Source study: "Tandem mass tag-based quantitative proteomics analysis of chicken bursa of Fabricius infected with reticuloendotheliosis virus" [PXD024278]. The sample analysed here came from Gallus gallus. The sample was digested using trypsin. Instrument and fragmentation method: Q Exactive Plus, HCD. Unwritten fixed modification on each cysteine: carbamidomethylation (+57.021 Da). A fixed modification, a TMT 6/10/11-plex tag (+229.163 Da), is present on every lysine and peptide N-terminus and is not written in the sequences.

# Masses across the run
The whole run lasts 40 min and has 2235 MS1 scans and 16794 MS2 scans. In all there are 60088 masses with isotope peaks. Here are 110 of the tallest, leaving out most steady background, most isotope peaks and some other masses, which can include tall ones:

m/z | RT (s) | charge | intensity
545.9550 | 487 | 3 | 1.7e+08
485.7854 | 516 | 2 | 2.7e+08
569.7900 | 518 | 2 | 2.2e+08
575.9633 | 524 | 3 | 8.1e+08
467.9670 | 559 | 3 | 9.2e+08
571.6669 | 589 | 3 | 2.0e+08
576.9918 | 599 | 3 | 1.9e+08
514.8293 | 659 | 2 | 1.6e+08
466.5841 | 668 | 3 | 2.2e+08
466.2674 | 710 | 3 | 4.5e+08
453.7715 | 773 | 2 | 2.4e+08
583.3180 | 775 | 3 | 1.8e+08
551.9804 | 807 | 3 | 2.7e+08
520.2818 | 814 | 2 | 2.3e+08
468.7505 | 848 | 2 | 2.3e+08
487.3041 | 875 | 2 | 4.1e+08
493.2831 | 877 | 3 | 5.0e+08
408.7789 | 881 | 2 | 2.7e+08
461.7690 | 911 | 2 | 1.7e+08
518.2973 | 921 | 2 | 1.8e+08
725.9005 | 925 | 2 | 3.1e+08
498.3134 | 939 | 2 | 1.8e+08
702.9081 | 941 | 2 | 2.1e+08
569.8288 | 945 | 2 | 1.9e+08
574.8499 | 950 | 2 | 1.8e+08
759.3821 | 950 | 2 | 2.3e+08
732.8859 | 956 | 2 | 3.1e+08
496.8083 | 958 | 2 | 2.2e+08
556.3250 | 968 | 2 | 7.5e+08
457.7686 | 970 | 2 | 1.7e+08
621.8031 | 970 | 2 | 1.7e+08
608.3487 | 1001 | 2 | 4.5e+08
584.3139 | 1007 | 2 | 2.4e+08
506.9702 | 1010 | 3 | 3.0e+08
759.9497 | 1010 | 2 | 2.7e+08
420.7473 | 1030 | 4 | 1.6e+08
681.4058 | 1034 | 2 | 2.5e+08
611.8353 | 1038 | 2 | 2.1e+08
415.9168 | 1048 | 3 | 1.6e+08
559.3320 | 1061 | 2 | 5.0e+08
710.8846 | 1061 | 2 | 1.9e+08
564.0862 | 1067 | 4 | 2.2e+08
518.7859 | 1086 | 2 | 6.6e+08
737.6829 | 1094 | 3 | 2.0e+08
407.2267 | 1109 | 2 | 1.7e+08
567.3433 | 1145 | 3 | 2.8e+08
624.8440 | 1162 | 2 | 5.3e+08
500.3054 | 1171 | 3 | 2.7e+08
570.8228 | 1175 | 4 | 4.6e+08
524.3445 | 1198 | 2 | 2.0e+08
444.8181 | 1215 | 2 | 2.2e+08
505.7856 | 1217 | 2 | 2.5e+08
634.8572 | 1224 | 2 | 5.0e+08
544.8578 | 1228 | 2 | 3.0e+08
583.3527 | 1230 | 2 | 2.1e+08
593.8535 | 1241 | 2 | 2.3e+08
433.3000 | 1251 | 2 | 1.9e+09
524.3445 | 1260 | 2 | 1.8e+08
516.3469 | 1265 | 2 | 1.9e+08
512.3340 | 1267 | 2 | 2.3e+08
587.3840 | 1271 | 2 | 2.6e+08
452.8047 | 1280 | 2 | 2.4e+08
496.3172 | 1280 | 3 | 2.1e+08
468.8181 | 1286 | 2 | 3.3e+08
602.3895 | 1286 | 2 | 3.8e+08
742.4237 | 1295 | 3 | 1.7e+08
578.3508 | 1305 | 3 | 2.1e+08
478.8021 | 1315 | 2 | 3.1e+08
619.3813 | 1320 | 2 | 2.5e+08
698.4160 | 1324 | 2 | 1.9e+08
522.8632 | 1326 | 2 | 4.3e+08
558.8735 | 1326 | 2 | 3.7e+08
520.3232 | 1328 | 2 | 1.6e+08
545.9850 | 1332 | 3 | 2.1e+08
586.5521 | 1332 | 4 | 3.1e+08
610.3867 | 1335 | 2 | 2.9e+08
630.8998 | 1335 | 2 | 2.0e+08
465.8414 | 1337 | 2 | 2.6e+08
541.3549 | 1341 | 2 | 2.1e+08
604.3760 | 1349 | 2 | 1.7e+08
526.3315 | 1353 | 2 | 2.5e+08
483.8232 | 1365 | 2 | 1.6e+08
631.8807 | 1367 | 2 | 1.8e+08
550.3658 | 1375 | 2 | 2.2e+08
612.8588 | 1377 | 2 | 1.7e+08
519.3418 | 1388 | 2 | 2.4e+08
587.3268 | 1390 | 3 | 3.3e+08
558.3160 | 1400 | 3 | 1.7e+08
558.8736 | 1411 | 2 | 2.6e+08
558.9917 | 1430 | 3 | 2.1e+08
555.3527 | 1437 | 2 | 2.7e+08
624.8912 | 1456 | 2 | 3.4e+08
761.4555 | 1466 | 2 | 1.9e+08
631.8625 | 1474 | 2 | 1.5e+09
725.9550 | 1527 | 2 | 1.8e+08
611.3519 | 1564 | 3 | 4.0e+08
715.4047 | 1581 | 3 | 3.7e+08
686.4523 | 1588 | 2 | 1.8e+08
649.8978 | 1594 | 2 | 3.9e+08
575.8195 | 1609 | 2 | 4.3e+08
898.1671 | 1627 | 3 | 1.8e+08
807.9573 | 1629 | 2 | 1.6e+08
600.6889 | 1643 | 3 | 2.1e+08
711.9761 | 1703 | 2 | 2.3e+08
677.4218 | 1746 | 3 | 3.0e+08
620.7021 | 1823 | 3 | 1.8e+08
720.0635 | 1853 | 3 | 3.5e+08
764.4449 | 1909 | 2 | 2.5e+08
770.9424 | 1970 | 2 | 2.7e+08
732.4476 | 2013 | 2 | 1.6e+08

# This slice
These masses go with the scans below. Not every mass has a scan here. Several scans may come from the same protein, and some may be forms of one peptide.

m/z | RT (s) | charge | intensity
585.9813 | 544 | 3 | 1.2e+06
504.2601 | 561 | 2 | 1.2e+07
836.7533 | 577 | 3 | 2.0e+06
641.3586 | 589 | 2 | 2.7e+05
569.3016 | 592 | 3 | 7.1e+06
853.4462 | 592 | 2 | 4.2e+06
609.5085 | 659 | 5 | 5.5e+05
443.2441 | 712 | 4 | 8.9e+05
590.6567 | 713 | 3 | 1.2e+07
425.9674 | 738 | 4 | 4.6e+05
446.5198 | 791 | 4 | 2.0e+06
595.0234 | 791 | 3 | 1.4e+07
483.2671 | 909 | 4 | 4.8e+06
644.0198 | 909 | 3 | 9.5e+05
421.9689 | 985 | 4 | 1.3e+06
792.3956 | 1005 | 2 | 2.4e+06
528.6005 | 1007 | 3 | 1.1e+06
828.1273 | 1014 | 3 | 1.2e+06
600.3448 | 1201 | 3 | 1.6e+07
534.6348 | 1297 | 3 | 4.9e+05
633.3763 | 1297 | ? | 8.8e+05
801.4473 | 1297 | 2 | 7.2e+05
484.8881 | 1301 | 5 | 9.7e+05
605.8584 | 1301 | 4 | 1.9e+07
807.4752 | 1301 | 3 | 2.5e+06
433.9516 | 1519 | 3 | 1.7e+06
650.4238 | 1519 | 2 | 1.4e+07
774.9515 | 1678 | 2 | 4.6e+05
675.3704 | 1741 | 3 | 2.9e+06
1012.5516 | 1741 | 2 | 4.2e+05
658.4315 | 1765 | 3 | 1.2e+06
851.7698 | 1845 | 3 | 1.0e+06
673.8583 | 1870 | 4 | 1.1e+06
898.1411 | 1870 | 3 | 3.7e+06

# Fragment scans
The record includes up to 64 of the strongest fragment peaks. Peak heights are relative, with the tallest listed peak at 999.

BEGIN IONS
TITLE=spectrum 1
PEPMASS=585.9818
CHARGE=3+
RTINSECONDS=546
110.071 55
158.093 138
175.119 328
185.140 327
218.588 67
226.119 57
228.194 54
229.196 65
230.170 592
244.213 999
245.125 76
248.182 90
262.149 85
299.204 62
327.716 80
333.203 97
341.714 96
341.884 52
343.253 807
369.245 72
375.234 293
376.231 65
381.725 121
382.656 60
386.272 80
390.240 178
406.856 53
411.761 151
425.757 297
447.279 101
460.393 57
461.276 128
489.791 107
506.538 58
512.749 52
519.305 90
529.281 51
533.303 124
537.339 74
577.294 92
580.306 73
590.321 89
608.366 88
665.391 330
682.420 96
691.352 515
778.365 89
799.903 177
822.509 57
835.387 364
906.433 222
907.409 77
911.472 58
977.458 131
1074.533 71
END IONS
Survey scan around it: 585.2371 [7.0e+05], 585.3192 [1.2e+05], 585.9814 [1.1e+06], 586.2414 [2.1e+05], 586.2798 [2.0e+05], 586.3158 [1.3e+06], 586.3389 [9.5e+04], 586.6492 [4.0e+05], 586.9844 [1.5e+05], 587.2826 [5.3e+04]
Best hit: RPAAGPAAGSNSDLSR
Probability correct: 0.99
Protein: FCH and mu domain containing endocytic adaptor 1 (LOC101748987, A0A8V1AH28)
Fragment matches: 175.119 (y1) | 262.149 (y2) | 375.234 (y3) | 577.294 (y5) | 778.365 (y7) | 835.387 (y8) | 906.433 (y9) | 977.458 (y10) | 386.272 (b1) | 682.420 (b5) | 341.714 (b5(2+)) | 390.240 (b6(2+)) | 425.757 (b7(2+)) | 461.276 (b8(2+)) | 489.791 (b9(2+)) | 533.303 (b10(2+)) | 590.321 (b11(2+)) | 691.352 (b13(2+)) | 158.093 (y1-NH3) | 245.125 (y2-NH3) | 537.339 (b3-NH3) | 608.366 (b4-NH3) | 665.391 (b5-NH3) | 333.203 (b5-NH3(2+)) | 381.725 (b6-NH3(2+)) | 580.306 (precursor-NH3(3+)) | 226.119 (AGP internal) | 230.170 (tag ion)

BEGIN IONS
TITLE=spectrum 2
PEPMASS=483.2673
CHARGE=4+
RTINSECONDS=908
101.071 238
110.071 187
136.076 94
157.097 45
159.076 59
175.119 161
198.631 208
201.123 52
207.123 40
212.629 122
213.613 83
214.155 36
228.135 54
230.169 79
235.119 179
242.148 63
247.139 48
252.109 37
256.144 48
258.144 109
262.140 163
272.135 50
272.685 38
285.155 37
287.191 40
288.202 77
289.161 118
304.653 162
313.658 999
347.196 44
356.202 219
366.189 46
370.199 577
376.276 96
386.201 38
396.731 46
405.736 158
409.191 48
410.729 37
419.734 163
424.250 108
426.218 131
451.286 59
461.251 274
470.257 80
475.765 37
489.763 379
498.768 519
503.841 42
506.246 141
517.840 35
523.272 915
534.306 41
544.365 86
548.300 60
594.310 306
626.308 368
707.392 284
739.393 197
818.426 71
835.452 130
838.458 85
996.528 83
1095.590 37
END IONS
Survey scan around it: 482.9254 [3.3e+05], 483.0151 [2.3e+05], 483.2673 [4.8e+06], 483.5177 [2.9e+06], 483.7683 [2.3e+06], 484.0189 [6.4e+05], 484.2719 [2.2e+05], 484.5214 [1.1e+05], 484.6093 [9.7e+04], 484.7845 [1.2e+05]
Best hit: GHSDLVTGVQLAPHNR
Probability correct: 0.99
Protein: WD repeat domain 75 (WDR75, A0A8V0YHC2)
Fragment matches: 175.119 (y1) | 289.161 (y2) | 426.218 (y3) | 213.613 (y3(2+)) | 523.272 (y4) | 262.140 (y4(2+)) | 594.310 (y5) | 707.392 (y6) | 835.452 (y7) | 287.191 (b1) | 424.250 (b2) | 212.629 (b2(2+)) | 256.144 (b3(2+)) | 626.308 (b4) | 313.658 (b4(2+)) | 739.393 (b5) | 370.199 (b5(2+)) | 838.458 (b6) | 419.734 (b6(2+)) | 470.257 (b7(2+)) | 996.528 (b8) | 498.768 (b8(2+)) | 1095.590 (b9) | 548.300 (b9(2+)) | 272.135 (y2-NH3) | 409.191 (y3-NH3) | 506.246 (y4-NH3) | 818.426 (y7-NH3) | 247.139 (b3-H2O(2+)) | 304.653 (b4-H2O(2+)) | 410.729 (b6-H2O(2+)) | 461.251 (b7-H2O(2+)) | 489.763 (b8-H2O(2+)) | 157.097 (GV internal) | 159.076 (TG internal) | 201.123 (VT internal) | 207.123 (PH-CO internal) | 214.155 (QL-CO internal) | 228.135 (VQ internal) | 235.119 (PH internal) | 242.148 (QL internal) | 252.109 (HN internal) | 258.144 (VTG internal) | 285.155 (GVQ internal) | 386.201 (TGVQ internal) | 101.071 (imm. Q) | 110.071 (imm. H) | 230.169 (tag ion)

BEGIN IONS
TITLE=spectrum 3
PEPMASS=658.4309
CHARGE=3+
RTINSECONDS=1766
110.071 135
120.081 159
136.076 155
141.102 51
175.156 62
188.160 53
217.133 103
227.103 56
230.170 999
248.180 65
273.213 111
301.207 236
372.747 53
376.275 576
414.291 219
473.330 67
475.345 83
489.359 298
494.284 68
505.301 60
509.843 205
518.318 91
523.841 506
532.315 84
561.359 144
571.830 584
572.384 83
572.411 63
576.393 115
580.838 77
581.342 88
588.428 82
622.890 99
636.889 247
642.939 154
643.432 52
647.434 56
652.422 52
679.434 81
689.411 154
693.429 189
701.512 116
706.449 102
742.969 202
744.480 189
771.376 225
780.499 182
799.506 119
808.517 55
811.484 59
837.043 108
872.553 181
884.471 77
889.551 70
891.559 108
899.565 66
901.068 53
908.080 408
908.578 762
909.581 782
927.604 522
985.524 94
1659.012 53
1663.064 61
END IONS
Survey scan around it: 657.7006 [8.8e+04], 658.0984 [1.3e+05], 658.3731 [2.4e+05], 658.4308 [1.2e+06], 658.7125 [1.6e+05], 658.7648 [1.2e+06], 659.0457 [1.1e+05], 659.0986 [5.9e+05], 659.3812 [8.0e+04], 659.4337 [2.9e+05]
Best hit: ALFQKPELVLK
Probability correct: 0.99
Protein: Gem-associated protein 4 (RCJMB04_17j18, Q5F3G4)
Fragment matches: 376.275 (y1) | 489.359 (y2) | 588.428 (y3) | 701.512 (y4) | 927.604 (y6) | 642.939 (y7(2+)) | 780.499 (y9(2+)) | 837.043 (y10(2+)) | 301.207 (b1) | 414.291 (b2) | 561.359 (b3) | 689.411 (b4) | 523.841 (b5(2+)) | 636.889 (b7(2+)) | 693.429 (b8(2+)) | 742.969 (b9(2+)) | 799.506 (b10(2+)) | 273.213 (a1) | 652.422 (precursor-H2O(3+)) | 227.103 (PE internal) | 120.081 (imm. F) | 230.170 (tag ion)

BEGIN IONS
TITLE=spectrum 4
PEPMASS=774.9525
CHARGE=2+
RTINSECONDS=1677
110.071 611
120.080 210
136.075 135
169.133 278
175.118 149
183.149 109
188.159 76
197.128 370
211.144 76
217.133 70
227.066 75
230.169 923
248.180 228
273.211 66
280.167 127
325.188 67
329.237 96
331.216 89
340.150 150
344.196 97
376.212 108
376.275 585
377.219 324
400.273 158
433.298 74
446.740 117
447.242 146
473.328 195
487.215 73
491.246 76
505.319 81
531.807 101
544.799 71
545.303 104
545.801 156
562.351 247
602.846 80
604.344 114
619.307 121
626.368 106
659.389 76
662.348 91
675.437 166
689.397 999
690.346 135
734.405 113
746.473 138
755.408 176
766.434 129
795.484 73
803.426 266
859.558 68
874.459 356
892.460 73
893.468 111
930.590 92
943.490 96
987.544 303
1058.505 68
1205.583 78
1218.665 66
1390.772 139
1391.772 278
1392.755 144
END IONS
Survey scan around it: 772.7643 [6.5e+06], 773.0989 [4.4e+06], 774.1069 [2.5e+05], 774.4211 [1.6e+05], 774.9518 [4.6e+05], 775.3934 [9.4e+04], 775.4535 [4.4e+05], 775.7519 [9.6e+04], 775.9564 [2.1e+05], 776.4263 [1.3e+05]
Best hit: TCQALALWK
Probability correct: 0.99
Protein: Nuclear pore complex protein Nup155 (NUP155, F1NPS0)
Fragment matches: 376.275 (y1) | 562.351 (y2) | 675.437 (y3) | 746.473 (y4) | 859.558 (y5) | 930.590 (y6) | 1218.665 (y8) | 331.216 (b1) | 491.246 (b2) | 619.307 (b3) | 690.346 (b4) | 803.426 (b5) | 874.459 (b6) | 987.544 (b7) | 662.348 (a4) | 766.434 (precursor-NH3(2+)) | 230.169 (tag ion)

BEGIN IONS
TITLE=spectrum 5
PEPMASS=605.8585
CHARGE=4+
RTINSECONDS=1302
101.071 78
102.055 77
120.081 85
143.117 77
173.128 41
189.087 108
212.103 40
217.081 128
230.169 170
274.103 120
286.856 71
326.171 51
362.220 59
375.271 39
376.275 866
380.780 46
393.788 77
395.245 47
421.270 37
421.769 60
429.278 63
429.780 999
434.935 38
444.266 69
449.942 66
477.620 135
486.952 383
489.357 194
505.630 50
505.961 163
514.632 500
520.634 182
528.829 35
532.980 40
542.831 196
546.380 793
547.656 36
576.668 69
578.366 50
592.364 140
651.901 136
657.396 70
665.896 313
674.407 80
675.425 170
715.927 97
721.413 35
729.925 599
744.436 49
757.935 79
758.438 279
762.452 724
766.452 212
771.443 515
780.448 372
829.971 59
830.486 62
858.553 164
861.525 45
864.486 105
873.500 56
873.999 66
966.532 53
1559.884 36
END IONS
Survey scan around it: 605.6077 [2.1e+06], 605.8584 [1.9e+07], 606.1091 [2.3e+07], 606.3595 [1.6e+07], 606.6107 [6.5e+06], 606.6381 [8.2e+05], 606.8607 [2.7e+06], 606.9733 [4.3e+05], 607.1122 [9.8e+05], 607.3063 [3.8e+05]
Best hit: RKDPEVFQTVSEGLK
Probability correct: 0.99
Protein: EHD3 protein (RCJMB04_3g13, Q5ZM17)
Fragment matches: 376.275 (y1) | 489.357 (y2) | 546.380 (y3) | 675.425 (y4) | 762.452 (y5) | 861.525 (y6) | 858.553 (b3) | 429.780 (b3(2+)) | 286.856 (b3(3+)) | 542.831 (b5(2+)) | 362.220 (b5(3+)) | 592.364 (b6(2+)) | 395.245 (b6(3+)) | 665.896 (b7(2+)) | 444.266 (b7(3+)) | 729.925 (b8(2+)) | 486.952 (b8(3+)) | 1559.884 (b9) | 780.448 (b9(2+)) | 520.634 (b9(3+)) | 873.500 (b11(2+)) | 966.532 (b13(2+)) | 744.436 (y5-H2O) | 421.270 (b3-NH3(2+)) | 721.413 (b8-NH3(2+)) | 771.443 (b9-H2O(2+)) | 864.486 (b11-H2O(2+)) | 189.087 (SE-CO internal) | 217.081 (SE internal) | 274.103 (SEG internal) | 326.171 (PEV internal) | 101.071 (imm. Q) | 102.055 (imm. E) | 120.081 (imm. F) | 230.169 (tag ion) | 873.999 (b11(2+)+i)

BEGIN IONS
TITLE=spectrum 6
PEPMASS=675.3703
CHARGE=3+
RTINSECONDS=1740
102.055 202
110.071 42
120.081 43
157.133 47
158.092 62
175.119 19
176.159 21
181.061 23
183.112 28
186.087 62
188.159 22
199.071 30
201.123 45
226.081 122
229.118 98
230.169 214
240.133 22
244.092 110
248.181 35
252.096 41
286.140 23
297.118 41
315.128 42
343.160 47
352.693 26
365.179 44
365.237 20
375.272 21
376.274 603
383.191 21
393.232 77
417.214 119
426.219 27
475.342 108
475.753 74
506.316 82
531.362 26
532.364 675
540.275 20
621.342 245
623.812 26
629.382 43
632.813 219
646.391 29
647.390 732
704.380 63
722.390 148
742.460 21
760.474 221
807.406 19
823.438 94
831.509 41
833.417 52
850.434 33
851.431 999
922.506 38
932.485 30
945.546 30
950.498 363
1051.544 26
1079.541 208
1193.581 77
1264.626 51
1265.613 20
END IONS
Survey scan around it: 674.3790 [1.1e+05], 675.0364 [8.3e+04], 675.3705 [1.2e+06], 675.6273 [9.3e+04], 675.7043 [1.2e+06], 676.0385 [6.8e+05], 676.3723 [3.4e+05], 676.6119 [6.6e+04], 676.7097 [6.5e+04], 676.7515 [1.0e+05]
Best hit: YIDTEVENAIN(deam)GVK
Probability correct: 0.99
Protein: Clusterin (CLU, A0A8V0Y0J2)
Fragment matches: 376.274 (y1) | 475.342 (y2) | 532.364 (y3) | 647.390 (y4) | 760.474 (y5) | 831.509 (y6) | 945.546 (y7) | 393.232 (b1) | 506.316 (b2) | 621.342 (b3) | 722.390 (b4) | 851.431 (b5) | 950.498 (b6) | 1079.541 (b7) | 1193.581 (b8) | 1264.626 (b9) | 629.382 (y4-H2O) | 704.380 (b4-H2O) | 833.417 (b5-H2O) | 932.485 (b6-H2O) | 365.237 (a1) | 823.438 (a5) | 922.506 (a6) | 1051.544 (a7) | 158.092 (NA-CO internal) | 186.087 (NA internal) | 201.123 (ID-CO internal) | 226.081 (EN-H2O internal) | 229.118 (ID internal) | 244.092 (EN internal) | 286.140 (IN(deam)G internal) | 297.118 (ENA-H2O internal) | 315.128 (ENA internal) | 343.160 (VEN internal) | 102.055 (imm. E) | 230.169 (tag ion)

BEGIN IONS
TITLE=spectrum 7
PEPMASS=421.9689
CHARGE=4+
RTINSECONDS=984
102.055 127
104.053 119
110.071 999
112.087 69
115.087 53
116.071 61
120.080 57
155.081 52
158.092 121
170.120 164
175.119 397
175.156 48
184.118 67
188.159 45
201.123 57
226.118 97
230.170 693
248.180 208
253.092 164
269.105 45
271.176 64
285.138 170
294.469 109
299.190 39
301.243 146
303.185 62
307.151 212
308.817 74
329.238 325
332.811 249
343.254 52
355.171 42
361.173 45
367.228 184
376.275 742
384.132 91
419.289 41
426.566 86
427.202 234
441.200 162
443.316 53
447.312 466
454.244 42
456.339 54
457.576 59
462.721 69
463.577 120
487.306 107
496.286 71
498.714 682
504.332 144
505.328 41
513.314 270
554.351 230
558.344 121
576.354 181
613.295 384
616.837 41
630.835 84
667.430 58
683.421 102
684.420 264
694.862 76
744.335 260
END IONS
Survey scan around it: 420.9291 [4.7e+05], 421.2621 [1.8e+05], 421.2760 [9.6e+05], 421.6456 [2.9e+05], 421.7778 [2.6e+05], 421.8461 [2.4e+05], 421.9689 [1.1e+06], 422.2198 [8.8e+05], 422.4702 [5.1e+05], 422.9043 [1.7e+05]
Best hit: HMDMHDLEAK
Probability correct: 0.99
Protein: 2-amino-3-ketobutyrate coenzyme A ligase, mitochondrial (GCAT, A0A8V0YA85)
Fragment matches: 376.275 (y1) | 447.312 (y2) | 576.354 (y3) | 367.228 (b1) | 184.118 (b1(2+)) | 613.295 (b3) | 307.151 (b3(2+)) | 744.335 (b4) | 441.200 (b5(2+)) | 294.469 (b5(3+)) | 498.714 (b6(2+)) | 332.811 (b6(3+)) | 558.344 (y3-H2O) | 253.092 (HD internal) | 269.105 (MH internal) | 384.132 (DMH internal) | 102.055 (imm. E) | 104.053 (imm. M) | 110.071 (imm. H) | 230.170 (tag ion)

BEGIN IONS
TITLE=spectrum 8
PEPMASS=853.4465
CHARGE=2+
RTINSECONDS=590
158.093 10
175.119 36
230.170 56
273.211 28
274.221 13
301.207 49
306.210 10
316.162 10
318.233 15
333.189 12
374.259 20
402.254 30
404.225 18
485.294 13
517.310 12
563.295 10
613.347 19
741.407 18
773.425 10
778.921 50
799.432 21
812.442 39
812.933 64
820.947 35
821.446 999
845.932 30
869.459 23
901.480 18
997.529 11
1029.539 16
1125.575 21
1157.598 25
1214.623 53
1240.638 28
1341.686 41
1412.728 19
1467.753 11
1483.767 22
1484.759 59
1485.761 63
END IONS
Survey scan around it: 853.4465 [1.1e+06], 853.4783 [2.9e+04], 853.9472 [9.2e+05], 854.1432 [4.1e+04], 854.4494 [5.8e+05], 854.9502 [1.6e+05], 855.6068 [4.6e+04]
Best hit: ATM(ox)QQQQQLASAR
Probability correct: 0.90
Protein: Chromatin target of PRMT1 (CHTOP, A0A8V1AIM2)
Fragment matches: 175.119 (y1) | 333.189 (y3) | 404.225 (y4) | 517.310 (y5) | 773.425 (y7) | 901.480 (y8) | 1029.539 (y9) | 1157.598 (y10) | 301.207 (b1) | 402.254 (b2) | 158.093 (y1-NH3) | 316.162 (y3-NH3) | 1240.638 (y11-CH4SO) | 1341.686 (y12-CH4SO) | 485.294 (b3-CH4SO) | 613.347 (b4-CH4SO) | 741.407 (b5-CH4SO) | 997.529 (b7-CH4SO) | 273.211 (a1) | 374.259 (a2) | 821.446 (precursor-CH4SO(2+)) | 230.170 (tag ion)

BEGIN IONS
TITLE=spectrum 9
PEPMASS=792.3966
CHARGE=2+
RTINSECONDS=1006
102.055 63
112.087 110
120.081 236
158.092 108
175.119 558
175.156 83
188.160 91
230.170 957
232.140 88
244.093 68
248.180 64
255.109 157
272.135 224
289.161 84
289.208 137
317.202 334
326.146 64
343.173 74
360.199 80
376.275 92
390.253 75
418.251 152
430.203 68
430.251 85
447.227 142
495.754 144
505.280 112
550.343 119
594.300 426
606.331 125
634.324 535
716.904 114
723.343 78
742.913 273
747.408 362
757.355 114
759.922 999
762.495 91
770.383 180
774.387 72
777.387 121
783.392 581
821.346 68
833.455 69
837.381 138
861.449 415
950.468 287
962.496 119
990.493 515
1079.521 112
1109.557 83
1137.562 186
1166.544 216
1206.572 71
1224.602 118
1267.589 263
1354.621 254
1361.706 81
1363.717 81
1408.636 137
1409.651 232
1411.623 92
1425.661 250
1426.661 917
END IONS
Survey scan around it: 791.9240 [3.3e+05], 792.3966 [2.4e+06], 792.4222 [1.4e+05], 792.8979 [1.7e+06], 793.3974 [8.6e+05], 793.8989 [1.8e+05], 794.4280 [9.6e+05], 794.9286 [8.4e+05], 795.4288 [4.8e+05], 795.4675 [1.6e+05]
Best hit: STSELNEFSANR
Probability correct: 0.99
Protein: LIM domain 7 (LMO7, A0A8V0X6E0)
Fragment matches: 175.119 (y1) | 289.161 (y2) | 360.199 (y3) | 447.227 (y4) | 594.300 (y5) | 723.343 (y6) | 837.381 (y7) | 950.468 (y8) | 1166.544 (y10) | 1267.589 (y11) | 317.202 (b1) | 418.251 (b2) | 505.280 (b3) | 634.324 (b4) | 747.408 (b5) | 861.449 (b6) | 990.493 (b7) | 1137.562 (b8) | 1224.602 (b9) | 158.092 (y1-NH3) | 272.135 (y2-NH3) | 343.173 (y3-NH3) | 430.203 (y4-NH3) | 1206.572 (b9-H2O) | 289.208 (a1) | 390.253 (a2) | 606.331 (a4) | 833.455 (a6) | 962.496 (a7) | 783.392 (precursor-H2O(2+)) | 244.093 (NE internal) | 102.055 (imm. E) | 112.087 (imm. R-NH3) | 120.081 (imm. F) | 230.170 (tag ion)

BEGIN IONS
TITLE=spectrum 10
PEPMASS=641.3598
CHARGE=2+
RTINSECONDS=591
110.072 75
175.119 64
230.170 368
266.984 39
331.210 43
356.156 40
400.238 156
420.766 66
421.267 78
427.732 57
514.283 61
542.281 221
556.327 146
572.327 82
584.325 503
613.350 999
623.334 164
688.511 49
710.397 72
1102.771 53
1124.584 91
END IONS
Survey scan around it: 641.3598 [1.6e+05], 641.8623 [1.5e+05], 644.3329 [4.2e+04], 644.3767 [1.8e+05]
Best hit: unassigned

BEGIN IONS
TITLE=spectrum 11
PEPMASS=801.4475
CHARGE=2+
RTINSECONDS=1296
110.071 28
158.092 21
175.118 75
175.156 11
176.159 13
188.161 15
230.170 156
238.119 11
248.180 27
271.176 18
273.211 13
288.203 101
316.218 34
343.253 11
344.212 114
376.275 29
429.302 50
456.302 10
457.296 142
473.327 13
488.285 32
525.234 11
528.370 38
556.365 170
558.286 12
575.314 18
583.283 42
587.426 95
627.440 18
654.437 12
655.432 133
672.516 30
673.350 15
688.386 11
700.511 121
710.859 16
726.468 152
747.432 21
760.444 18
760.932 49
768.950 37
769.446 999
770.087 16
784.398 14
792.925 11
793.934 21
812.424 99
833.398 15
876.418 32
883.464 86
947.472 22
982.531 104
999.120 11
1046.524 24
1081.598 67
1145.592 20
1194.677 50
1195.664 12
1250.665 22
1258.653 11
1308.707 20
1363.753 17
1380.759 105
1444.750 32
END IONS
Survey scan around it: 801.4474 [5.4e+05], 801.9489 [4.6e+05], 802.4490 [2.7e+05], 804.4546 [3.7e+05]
Best hit: NLVVAPGM(ox)SAELR
Probability correct: 0.99
Protein: TAP binding protein (TPN, A4F5A9)
Fragment matches: 175.118 (y1) | 288.203 (y2) | 488.285 (y4) | 575.314 (y5) | 876.418 (y8) | 1046.524 (y10) | 1145.592 (y11) | 344.212 (b1) | 457.296 (b2) | 556.365 (b3) | 655.432 (b4) | 726.468 (b5) | 158.092 (y1-NH3) | 271.176 (y2-NH3) | 558.286 (y5-NH3) | 812.424 (y8-CH4SO) | 883.464 (y9-CH4SO) | 982.531 (y10-CH4SO) | 1081.598 (y11-CH4SO) | 1194.677 (y12-CH4SO) | 316.218 (a1) | 429.302 (a2) | 528.370 (a3) | 627.440 (a4) | 769.446 (precursor-CH4SO(2+)) | 792.925 (precursor-NH3(2+)) | 230.170 (tag ion)

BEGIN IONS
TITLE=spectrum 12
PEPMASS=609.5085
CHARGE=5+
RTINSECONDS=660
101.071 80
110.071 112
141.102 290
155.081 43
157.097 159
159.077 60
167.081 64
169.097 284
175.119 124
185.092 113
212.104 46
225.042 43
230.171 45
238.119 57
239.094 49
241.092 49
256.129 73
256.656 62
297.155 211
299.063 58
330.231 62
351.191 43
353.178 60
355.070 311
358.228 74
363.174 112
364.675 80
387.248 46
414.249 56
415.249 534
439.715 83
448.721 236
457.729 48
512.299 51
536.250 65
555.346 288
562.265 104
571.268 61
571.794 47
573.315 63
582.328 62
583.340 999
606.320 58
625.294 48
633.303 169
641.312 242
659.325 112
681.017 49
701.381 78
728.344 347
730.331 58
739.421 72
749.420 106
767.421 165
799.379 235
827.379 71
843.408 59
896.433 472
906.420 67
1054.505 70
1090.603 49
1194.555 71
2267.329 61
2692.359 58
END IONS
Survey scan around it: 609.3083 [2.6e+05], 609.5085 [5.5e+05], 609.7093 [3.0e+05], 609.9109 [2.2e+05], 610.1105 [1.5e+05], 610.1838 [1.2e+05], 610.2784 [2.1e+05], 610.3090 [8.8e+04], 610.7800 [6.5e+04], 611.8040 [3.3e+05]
Best hit: GAGPAPSPAPAQPGHAPSPGGSAPASGGGSAHR via the M+1 peak
Probability correct: 0.90
Protein: Apoptotic chromatin condensation inducer 1 (ACIN1, A0A8V0XM45)
Fragment matches: 175.119 (y1) | 641.312 (y7) | 728.344 (y8) | 364.675 (y8(2+)) | 799.379 (y9) | 896.433 (y10) | 448.721 (y10(2+)) | 1054.505 (y12) | 633.303 (y15(2+)) | 358.228 (b2) | 415.249 (b3) | 512.299 (b4) | 583.340 (b5) | 767.421 (b7) | 439.715 (y10-H2O(2+)) | 749.420 (b7-H2O) | 330.231 (a2) | 555.346 (a5) | 141.102 (PA-CO internal) | 155.081 (GP internal) | 157.097 (PS-CO internal) | 159.077 (SA internal) | 167.081 (PS-H2O internal) | 169.097 (PA internal) | 185.092 (PS internal) | 212.104 (PGG internal) | 238.119 (APS-H2O internal) | 256.129 (APS internal) | 297.155 (PAQ internal) | 363.174 (PGHA internal) | 101.071 (imm. Q) | 110.071 (imm. H) | 230.171 (tag ion)

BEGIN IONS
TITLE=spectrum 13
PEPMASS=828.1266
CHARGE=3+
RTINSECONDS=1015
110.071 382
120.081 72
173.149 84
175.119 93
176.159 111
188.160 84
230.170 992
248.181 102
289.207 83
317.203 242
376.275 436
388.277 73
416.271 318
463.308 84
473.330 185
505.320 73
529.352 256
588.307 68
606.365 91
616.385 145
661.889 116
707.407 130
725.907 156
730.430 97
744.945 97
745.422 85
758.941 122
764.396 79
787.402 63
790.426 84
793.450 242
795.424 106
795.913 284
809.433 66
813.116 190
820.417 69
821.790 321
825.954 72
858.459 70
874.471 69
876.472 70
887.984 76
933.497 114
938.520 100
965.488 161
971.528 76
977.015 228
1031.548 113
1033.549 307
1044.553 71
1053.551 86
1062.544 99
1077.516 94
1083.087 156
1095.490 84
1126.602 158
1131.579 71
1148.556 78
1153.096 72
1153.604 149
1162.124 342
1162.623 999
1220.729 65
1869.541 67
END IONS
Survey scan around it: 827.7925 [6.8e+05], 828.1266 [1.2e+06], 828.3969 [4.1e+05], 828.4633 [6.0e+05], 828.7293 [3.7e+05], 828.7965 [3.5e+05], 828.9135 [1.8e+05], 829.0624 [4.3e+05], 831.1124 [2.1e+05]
Best hit: SVLSNTAEQKEETTEK via the M+1 peak
Probability correct: 0.99
Protein: Protein phosphatase 1 regulatory subunit 21 (PPP1R21, Q5ZL12)
Fragment matches: 376.275 (y1) | 505.320 (y2) | 606.365 (y3) | 707.407 (y4) | 965.488 (y6) | 661.889 (y7(2+)) | 725.907 (y8(2+)) | 790.426 (y9(2+)) | 825.954 (y10(2+)) | 876.472 (y11(2+)) | 933.497 (y12(2+)) | 977.015 (y13(2+)) | 1033.549 (y14(2+)) | 1083.087 (y15(2+)) | 317.203 (b1) | 416.271 (b2) | 529.352 (b3) | 616.385 (b4) | 730.430 (b5) | 1031.548 (b8) | 758.941 (b10(2+)) | 887.984 (b12(2+)) | 938.520 (b13(2+)) | 1053.551 (b15(2+)) | 1044.553 (b15-H2O(2+)) | 289.207 (a1) | 388.277 (a2) | 821.790 (precursor-H2O(3+)) | 230.170 (tag ion)

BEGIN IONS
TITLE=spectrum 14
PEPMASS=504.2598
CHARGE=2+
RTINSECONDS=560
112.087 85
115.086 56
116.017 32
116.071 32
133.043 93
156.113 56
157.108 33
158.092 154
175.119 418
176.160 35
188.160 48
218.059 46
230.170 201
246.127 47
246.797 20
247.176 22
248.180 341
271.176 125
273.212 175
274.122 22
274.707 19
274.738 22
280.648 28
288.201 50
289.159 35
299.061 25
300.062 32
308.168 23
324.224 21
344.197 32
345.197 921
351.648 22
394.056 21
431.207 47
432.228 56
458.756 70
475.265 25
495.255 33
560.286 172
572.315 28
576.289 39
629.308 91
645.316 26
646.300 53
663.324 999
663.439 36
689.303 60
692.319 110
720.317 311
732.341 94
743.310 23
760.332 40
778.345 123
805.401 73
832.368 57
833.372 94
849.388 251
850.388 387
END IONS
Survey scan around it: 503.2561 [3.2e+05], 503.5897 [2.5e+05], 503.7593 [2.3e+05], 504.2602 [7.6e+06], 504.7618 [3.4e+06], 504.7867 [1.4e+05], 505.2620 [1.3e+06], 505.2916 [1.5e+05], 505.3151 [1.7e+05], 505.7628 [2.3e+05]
Best hit: N(deam)SAGCLR
Probability correct: 0.98
Protein: Clusterin (CLU, A0A8V0Y0J2)
Fragment matches: 175.119 (y1) | 288.201 (y2) | 576.289 (y5) | 663.324 (y6) | 345.197 (b1) | 432.228 (b2) | 560.286 (b4) | 720.317 (b5) | 157.108 (y1-H2O) | 158.092 (y1-NH3) | 271.176 (y2-NH3) | 431.207 (y3-NH3) | 645.316 (y6-H2O) | 646.300 (y6-NH3) | 475.265 (a3) | 692.319 (a5) | 495.255 (precursor-H2O(2+)) | 218.059 (GC internal) | 246.127 (CL-CO internal) | 274.122 (CL internal) | 112.087 (imm. R-NH3) | 133.043 (imm. C(cam)) | 230.170 (tag ion)

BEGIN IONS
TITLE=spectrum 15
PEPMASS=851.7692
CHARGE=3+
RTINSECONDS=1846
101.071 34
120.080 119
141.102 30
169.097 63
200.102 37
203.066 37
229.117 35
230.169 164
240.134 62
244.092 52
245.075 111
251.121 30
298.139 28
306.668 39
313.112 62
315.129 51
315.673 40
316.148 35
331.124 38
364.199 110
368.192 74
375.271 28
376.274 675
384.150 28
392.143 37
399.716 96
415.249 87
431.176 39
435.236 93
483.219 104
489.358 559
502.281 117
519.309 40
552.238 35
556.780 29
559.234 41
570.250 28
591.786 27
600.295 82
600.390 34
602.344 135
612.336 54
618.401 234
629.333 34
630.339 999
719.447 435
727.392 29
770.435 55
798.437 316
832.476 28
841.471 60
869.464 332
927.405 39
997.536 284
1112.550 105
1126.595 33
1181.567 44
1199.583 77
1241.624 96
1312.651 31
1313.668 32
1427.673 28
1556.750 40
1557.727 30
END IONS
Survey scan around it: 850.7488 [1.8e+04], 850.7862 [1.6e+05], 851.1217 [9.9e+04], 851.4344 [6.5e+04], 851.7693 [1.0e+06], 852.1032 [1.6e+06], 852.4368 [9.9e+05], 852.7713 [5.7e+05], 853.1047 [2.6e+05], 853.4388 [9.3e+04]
Best hit: GQSQPAAQDSLDEFMTEIK
Probability correct: 0.99
Protein: Solute carrier family 4 member 1 adaptor protein (SLC4A1AP, A0A8V0ZCH4)
Fragment matches: 376.274 (y1) | 489.358 (y2) | 618.401 (y3) | 719.447 (y4) | 1126.595 (y7) | 1241.624 (y8) | 415.249 (b2) | 502.281 (b3) | 630.339 (b4) | 727.392 (b5) | 869.464 (b7) | 1112.550 (b9) | 1199.583 (b10) | 600.390 (y3-H2O) | 832.476 (y5-H2O) | 1181.567 (b10-H2O) | 602.344 (a4) | 841.471 (a7) | 141.102 (PA-CO internal) | 169.097 (PA internal) | 200.102 (AQ internal) | 203.066 (DS internal) | 229.117 (LD internal) | 240.134 (PAA internal) | 244.092 (QD internal) | 245.075 (DE internal) | 298.139 (DSL-H2O internal) | 313.112 (QDS-H2O internal) | 315.129 (AQD internal) | 316.148 (DSL internal) | 331.124 (QDS internal) | 368.192 (QPAA internal) | 392.143 (DEF internal) | 431.176 (DSLD internal) | 483.219 (PAAQD internal) | 570.250 (PAAQDS internal) | 101.071 (imm. Q) | 120.080 (imm. F) | 230.169 (tag ion)

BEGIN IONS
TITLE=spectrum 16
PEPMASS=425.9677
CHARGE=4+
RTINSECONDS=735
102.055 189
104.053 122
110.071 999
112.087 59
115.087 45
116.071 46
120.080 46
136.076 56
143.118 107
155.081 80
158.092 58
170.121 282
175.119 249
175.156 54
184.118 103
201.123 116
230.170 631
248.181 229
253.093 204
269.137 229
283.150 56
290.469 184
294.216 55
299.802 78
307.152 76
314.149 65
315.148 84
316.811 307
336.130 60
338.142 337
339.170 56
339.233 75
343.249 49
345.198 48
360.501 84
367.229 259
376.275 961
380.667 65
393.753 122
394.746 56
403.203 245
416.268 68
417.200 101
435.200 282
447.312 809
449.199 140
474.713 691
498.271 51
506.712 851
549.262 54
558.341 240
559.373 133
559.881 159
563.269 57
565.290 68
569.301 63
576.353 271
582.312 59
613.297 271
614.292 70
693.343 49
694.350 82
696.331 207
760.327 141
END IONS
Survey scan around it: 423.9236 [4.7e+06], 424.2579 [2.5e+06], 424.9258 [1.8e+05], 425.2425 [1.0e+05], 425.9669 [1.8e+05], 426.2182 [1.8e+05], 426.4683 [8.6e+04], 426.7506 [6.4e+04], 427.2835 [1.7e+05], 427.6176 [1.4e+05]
Against scan 7, the neutral mass is about 16.00 Da heavier. Recurring here: that scan's b1, b1(2+), b3, b3(2+), y1, y2 and y3. Shifted by that mass, divided by the ion's charge: scan 7's b4 to 760.327, b5(2+) to 449.199, b5(3+) to 299.802, b6(2+) to 506.712, b6(3+) to 338.142.
Best hit: HMDM(ox)HDLEAK
Probability correct: 0.98
Protein: 2-amino-3-ketobutyrate coenzyme A ligase, mitochondrial (GCAT, A0A8V0YA85)
Fragment matches: 376.275 (y1) | 447.312 (y2) | 576.353 (y3) | 367.229 (b1) | 184.118 (b1(2+)) | 498.271 (b2) | 613.297 (b3) | 307.152 (b3(2+)) | 760.327 (b4) | 380.667 (b4(2+)) | 449.199 (b5(2+)) | 299.802 (b5(3+)) | 506.712 (b6(2+)) | 338.142 (b6(3+)) | 558.341 (y3-H2O) | 696.331 (b4-CH4SO) | 339.233 (a1) | 253.093 (HD internal) | 102.055 (imm. E) | 104.053 (imm. M) | 110.071 (imm. H) | 230.170 (tag ion)

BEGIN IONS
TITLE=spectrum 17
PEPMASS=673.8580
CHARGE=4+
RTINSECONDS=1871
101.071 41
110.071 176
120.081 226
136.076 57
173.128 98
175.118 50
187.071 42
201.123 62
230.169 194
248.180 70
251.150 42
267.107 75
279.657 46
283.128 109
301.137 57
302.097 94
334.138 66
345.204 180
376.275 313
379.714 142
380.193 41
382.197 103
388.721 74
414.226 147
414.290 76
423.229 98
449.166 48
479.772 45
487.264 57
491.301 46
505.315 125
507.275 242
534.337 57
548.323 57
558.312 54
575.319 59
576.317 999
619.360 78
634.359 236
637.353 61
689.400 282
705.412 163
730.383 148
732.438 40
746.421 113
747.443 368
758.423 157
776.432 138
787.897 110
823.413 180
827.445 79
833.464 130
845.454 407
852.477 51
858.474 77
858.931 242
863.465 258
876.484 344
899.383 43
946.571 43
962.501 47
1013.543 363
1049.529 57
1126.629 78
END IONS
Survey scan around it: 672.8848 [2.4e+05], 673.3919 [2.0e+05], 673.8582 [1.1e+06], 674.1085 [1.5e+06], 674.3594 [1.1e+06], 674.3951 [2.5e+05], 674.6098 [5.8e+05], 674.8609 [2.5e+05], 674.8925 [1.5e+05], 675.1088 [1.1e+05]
Best hit: SSTAISSIAADGEFLHELEEK
Probability correct: 0.99
Protein: Nuclear pore complex protein Nup155 (NUP155, F1NPS0)
Fragment matches: 376.275 (y1) | 505.315 (y2) | 634.359 (y3) | 747.443 (y4) | 876.484 (y5) | 1013.543 (y6) | 507.275 (y6(2+)) | 1126.629 (y7) | 637.353 (y8(2+)) | 730.383 (y10(2+)) | 787.897 (y11(2+)) | 823.413 (y12(2+)) | 858.931 (y13(2+)) | 576.317 (b4) | 689.400 (b5) | 776.432 (b6) | 863.465 (b7) | 858.474 (y5-H2O) | 558.312 (b4-H2O) | 758.423 (b6-H2O) | 845.454 (b7-H2O) | 548.323 (a4) | 173.128 (IS-CO internal) | 187.071 (AD internal) | 201.123 (IS internal) | 251.150 (LH internal) | 267.107 (HE internal) | 302.097 (DGE internal) | 334.138 (GEF internal) | 380.193 (LHE internal) | 449.166 (DGEF internal) | 110.071 (imm. H) | 120.081 (imm. F) | 230.169 (tag ion)

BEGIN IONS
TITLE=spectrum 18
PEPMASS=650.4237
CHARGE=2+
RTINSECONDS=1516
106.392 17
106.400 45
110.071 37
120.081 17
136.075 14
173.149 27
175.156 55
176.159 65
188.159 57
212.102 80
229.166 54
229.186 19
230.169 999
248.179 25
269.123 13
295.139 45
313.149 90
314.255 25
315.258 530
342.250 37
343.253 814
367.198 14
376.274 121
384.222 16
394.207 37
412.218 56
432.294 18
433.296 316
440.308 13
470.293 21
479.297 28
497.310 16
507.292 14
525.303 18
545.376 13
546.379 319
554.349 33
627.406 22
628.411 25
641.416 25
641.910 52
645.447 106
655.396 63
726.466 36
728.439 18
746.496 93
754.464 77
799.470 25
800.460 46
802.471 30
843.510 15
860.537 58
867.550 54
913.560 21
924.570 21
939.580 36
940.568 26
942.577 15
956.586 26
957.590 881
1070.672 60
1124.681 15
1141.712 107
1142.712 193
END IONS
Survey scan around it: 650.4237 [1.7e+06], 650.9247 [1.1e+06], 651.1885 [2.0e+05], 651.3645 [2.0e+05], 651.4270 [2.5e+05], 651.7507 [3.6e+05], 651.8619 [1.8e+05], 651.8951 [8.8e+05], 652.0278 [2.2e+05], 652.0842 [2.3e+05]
Best hit: LPNTVLGK
Probability correct: 0.99
Protein: EHD3 protein (RCJMB04_3g13, Q5ZM17)
Fragment matches: 376.274 (y1) | 433.296 (y2) | 546.379 (y3) | 645.447 (y4) | 746.496 (y5) | 860.537 (y6) | 957.590 (y7) | 479.297 (y7(2+)) | 343.253 (b1) | 440.308 (b2) | 554.349 (b3) | 655.396 (b4) | 754.464 (b5) | 867.550 (b6) | 924.570 (b7) | 843.510 (y6-NH3) | 939.580 (y7-H2O) | 940.568 (y7-NH3) | 470.293 (y7-H2O(2+)) | 315.258 (a1) | 726.466 (a5) | 641.416 (precursor-H2O(2+)) | 641.910 (precursor-NH3(2+)) | 212.102 (PN internal) | 295.139 (PNT-H2O internal) | 313.149 (PNT internal) | 412.218 (PNTV internal) | 525.303 (PNTVL internal) | 230.169 (tag ion)

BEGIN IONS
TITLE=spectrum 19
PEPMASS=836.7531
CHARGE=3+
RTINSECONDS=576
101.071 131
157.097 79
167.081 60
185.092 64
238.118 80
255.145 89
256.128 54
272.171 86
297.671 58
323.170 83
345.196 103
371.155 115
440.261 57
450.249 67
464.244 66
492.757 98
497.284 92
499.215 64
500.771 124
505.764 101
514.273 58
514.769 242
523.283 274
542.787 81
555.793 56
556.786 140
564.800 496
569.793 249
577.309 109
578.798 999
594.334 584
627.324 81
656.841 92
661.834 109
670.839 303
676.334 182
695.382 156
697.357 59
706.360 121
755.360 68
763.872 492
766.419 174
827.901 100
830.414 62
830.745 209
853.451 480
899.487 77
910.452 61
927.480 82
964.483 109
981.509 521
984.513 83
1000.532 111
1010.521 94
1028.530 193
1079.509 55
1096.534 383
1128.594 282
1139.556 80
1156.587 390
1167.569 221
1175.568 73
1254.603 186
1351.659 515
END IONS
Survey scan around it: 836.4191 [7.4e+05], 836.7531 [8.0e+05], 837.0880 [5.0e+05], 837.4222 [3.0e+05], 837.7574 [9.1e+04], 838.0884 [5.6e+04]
Best hit: DRPSGGGATQPSAN(deam)QSATPGPAPR via the M+1 peak
Probability correct: 0.90
Protein: Apoptotic chromatin condensation inducer 1 (ACIN1, A0A8V0XM45)
Fragment matches: 272.171 (y2) | 440.261 (y4) | 497.284 (y5) | 594.334 (y6) | 297.671 (y6(2+)) | 695.382 (y7) | 766.419 (y8) | 853.451 (y9) | 981.509 (y10) | 1096.534 (y11) | 1167.569 (y12) | 1254.603 (y13) | 1351.659 (y14) | 676.334 (y14(2+)) | 345.196 (b1) | 927.480 (b8) | 464.244 (b8(2+)) | 1028.530 (b9) | 514.769 (b9(2+)) | 1156.587 (b10) | 578.798 (b10(2+)) | 627.324 (b11(2+)) | 670.839 (b12(2+)) | 706.360 (b13(2+)) | 763.872 (b14(2+)) | 827.901 (b15(2+)) | 255.145 (y2-NH3) | 577.309 (y6-NH3) | 964.483 (y10-NH3) | 1079.509 (y11-NH3) | 910.452 (b8-NH3) | 1010.521 (b9-H2O) | 505.764 (b9-H2O(2+)) | 1139.556 (b10-NH3) | 569.793 (b10-H2O(2+)) | 661.834 (b12-H2O(2+)) | 697.357 (b13-H2O(2+)) | 755.360 (b14-NH3(2+)) | 899.487 (a8) | 1000.532 (a9) | 1128.594 (a10) | 830.414 (precursor-H2O(3+)) | 830.745 (precursor-NH3(3+)) | 157.097 (PS-CO internal) | 167.081 (PS-H2O internal) | 185.092 (PS internal) | 238.118 (PSA-H2O internal) | 256.128 (PSA internal) | 323.170 (PGPA internal) | 371.155 (PSAN(deam) internal) | 499.215 (PSAN(deam)Q internal) | 101.071 (imm. Q)

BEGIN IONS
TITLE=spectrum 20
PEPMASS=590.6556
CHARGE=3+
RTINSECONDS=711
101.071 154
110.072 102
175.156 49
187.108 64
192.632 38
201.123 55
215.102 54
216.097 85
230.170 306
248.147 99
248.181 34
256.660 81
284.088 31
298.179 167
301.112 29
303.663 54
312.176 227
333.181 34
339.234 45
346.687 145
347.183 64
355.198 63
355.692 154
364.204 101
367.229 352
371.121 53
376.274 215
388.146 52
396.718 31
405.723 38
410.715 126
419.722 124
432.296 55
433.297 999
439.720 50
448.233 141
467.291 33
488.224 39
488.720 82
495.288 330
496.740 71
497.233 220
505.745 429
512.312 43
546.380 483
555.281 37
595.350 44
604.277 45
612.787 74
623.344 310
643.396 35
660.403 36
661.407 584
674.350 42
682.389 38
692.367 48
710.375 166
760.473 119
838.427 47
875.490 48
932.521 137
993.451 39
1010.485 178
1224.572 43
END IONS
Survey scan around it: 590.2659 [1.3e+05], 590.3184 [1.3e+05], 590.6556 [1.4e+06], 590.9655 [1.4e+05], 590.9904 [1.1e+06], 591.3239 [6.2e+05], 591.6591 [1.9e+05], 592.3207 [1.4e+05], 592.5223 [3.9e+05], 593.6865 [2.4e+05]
Best hit: HQQSQGDVDLGK
Probability correct: 0.99
Protein: WD repeat domain 75 (WDR75, A0A8V0YHC2)
Fragment matches: 376.274 (y1) | 433.297 (y2) | 546.380 (y3) | 661.407 (y4) | 760.473 (y5) | 932.521 (y7) | 367.229 (b1) | 495.288 (b2) | 248.147 (b2(2+)) | 623.344 (b3) | 312.176 (b3(2+)) | 710.375 (b4) | 355.692 (b4(2+)) | 838.427 (b5) | 419.722 (b5(2+)) | 448.233 (b6(2+)) | 1010.485 (b7) | 505.745 (b7(2+)) | 555.281 (b8(2+)) | 1224.572 (b9) | 612.787 (b9(2+)) | 643.396 (y4-H2O) | 303.663 (b3-NH3(2+)) | 692.367 (b4-H2O) | 346.687 (b4-H2O(2+)) | 347.183 (b4-NH3(2+)) | 410.715 (b5-H2O(2+)) | 439.720 (b6-NH3(2+)) | 993.451 (b7-NH3) | 496.740 (b7-H2O(2+)) | 497.233 (b7-NH3(2+)) | 604.277 (b9-NH3(2+)) | 339.234 (a1) | 467.291 (a2) | 595.350 (a3) | 187.108 (DV-CO internal) | 215.102 (DV internal) | 216.097 (QS internal) | 301.112 (QGD internal) | 388.146 (SQGD internal) | 101.071 (imm. Q) | 110.072 (imm. H) | 230.170 (tag ion)

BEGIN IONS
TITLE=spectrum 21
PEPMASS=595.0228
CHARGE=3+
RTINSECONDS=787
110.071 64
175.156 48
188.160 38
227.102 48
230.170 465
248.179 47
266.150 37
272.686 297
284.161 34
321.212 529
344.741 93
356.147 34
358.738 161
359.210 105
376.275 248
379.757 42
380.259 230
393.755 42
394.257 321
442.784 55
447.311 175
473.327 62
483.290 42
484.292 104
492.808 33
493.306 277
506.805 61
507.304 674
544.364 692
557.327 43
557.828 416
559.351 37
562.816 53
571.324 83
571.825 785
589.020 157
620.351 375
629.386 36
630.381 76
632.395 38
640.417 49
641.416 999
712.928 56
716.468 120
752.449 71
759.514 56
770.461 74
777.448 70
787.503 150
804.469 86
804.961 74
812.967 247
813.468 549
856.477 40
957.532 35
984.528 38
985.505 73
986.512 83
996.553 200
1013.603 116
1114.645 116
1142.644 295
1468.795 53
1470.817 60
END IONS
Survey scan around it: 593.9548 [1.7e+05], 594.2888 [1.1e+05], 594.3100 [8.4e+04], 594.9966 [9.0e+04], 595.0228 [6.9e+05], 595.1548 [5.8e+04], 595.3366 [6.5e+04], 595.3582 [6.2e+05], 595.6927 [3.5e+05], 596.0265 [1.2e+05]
Best hit: EKAPEEPPAK
Probability correct: 0.99
Protein: Apoptotic chromatin condensation inducer 1 (ACIN1, A0A8V0XM45)
Fragment matches: 376.275 (y1) | 447.311 (y2) | 544.364 (y3) | 272.686 (y3(2+)) | 641.416 (y4) | 321.212 (y4(2+)) | 770.461 (y5) | 996.553 (y7) | 712.928 (y9(2+)) | 359.210 (b1) | 716.468 (b2) | 358.738 (b2(2+)) | 787.503 (b3) | 394.257 (b3(2+)) | 442.784 (b4(2+)) | 1013.603 (b5) | 507.304 (b5(2+)) | 1142.644 (b6) | 571.825 (b6(2+)) | 620.351 (b7(2+)) | 752.449 (y5-H2O) | 562.816 (b6-H2O(2+)) | 759.514 (a3) | 1114.645 (a6) | 589.020 (precursor-H2O(3+)) | 227.102 (PE internal) | 266.150 (PPA internal) | 356.147 (PEE internal) | 230.170 (tag ion)

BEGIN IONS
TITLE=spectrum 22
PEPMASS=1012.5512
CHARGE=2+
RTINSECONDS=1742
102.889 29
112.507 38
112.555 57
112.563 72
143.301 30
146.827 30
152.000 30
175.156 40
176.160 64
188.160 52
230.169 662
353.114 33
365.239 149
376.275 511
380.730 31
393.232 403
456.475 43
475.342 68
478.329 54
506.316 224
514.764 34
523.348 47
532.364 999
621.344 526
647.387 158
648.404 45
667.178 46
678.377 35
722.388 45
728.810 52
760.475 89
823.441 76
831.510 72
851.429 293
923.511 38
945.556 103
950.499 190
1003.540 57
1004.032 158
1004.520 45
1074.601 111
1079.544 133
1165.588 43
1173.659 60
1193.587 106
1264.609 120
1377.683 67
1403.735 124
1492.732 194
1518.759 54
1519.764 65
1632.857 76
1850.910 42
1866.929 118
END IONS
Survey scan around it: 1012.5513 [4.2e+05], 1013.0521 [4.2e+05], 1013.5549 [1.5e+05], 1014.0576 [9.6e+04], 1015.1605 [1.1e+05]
The same neutral mass as scan 6, in a different charge state and at about the same time. Shared peaks include that scan's b9, y1, y2, y3, y4, y5, y6 and y7.
Best hit: YIDTEVENAIN(deam)GVK
Probability correct: 0.99
Protein: Clusterin (CLU, A0A8V0Y0J2)
Fragment matches: 376.275 (y1) | 475.342 (y2) | 532.364 (y3) | 647.387 (y4) | 760.475 (y5) | 831.510 (y6) | 945.556 (y7) | 1074.601 (y8) | 1173.659 (y9) | 1403.735 (y11) | 1518.759 (y12) | 393.232 (b1) | 506.316 (b2) | 621.344 (b3) | 722.388 (b4) | 851.429 (b5) | 950.499 (b6) | 1079.544 (b7) | 1193.587 (b8) | 1264.609 (b9) | 1377.683 (b10) | 1492.732 (b11) | 365.239 (a1) | 478.329 (a2) | 823.441 (a5) | 1165.588 (a8) | 1003.540 (precursor-H2O(2+)) | 1004.032 (precursor-NH3(2+)) | 230.169 (tag ion) | 1519.764 (y12+i)

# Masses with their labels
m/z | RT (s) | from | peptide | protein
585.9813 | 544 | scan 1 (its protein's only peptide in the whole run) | RPAAGPAAGSNSDLSR | FCH and mu domain containing endocytic adaptor 1 (A0A8V1AH28) (rests on one peptide)
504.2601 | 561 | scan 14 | N(deam)SAGCLR | CLU
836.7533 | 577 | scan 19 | DRPSGGGATQPSAN(deam)QSATPGPAPR via the M+1 peak | ACIN1
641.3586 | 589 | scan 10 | unlabelled | -
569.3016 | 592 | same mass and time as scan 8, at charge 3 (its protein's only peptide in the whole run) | ATM(ox)QQQQQLASAR | CHTOP (rests on one peptide)
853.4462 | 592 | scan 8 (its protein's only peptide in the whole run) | ATM(ox)QQQQQLASAR | CHTOP (rests on one peptide)
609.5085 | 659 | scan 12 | GAGPAPSPAPAQPGHAPSPGGSAPASGGGSAHR via the M+1 peak | ACIN1
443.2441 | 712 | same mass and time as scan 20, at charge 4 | HQQSQGDVDLGK | WDR75
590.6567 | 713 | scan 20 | HQQSQGDVDLGK | WDR75
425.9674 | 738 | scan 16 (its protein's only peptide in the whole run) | HMDM(ox)HDLEAK | GCAT (rests on one peptide)
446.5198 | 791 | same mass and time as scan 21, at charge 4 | EKAPEEPPAK | ACIN1
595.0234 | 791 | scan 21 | EKAPEEPPAK | ACIN1
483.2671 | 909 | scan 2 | GHSDLVTGVQLAPHNR | WDR75
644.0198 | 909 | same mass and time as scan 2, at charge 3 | GHSDLVTGVQLAPHNR | WDR75
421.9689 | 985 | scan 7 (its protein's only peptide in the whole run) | HMDMHDLEAK | GCAT (rests on one peptide)
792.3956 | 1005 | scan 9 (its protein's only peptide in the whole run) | STSELNEFSANR | LMO7 (rests on one peptide)
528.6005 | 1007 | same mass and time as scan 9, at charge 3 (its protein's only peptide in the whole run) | STSELNEFSANR | LMO7 (rests on one peptide)
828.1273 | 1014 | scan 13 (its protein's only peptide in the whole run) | SVLSNTAEQKEETTEK via the M+1 peak | PPP1R21 (rests on one peptide)
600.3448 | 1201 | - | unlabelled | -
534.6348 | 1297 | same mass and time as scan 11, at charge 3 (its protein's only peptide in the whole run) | NLVVAPGM(ox)SAELR | TPN (rests on one peptide)
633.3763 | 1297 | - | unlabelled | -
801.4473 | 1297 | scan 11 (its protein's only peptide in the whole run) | NLVVAPGM(ox)SAELR | TPN (rests on one peptide)
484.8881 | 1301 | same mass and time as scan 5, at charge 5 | RKDPEVFQTVSEGLK | EHD3 protein (Q5ZM17)
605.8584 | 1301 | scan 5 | RKDPEVFQTVSEGLK | EHD3 protein (Q5ZM17)
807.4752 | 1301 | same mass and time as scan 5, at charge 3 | RKDPEVFQTVSEGLK | EHD3 protein (Q5ZM17)
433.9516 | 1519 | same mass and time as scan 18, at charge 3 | LPNTVLGK | EHD3 protein (Q5ZM17)
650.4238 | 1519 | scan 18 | LPNTVLGK | EHD3 protein (Q5ZM17)
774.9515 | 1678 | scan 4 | TCQALALWK | NUP155
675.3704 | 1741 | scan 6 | YIDTEVENAIN(deam)GVK | CLU
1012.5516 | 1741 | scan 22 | YIDTEVENAIN(deam)GVK | CLU
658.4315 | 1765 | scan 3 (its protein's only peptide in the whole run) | ALFQKPELVLK | Gem-associated protein 4 (Q5F3G4) (rests on one peptide)
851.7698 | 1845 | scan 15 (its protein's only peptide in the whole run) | GQSQPAAQDSLDEFMTEIK | SLC4A1AP (rests on one peptide)
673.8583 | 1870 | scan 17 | SSTAISSIAADGEFLHELEEK | NUP155
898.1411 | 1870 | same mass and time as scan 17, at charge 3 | SSTAISSIAADGEFLHELEEK | NUP155

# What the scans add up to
- Scans 2 and 20: 2 peptides of WD repeat domain 75 (WDR75, A0A8V0YHC2). These scans cover residues 77-92 and 727-738 of its 852 residues.
- Scans 4 and 17: 2 peptides of Nuclear pore complex protein Nup155 (NUP155, F1NPS0). These scans cover residues 787-795 and 1126-1146 of its 1388 residues.
- Scans 5 and 18: 2 peptides of EHD3 protein (RCJMB04_3g13, Q5ZM17). These scans cover residues 12-26 and 476-483 of its 535 residues.
- Scans 6, 14 and 22: 2 peptides of Clusterin (CLU, A0A8V0Y0J2). These scans cover residues 92-105 and 344-350 of its 503 residues.
- Scans 12, 19 and 21: 3 peptides of Apoptotic chromatin condensation inducer 1 (ACIN1, A0A8V0XM45). These scans cover residues 804-836, 863-872 and 941-964 of its 983 residues.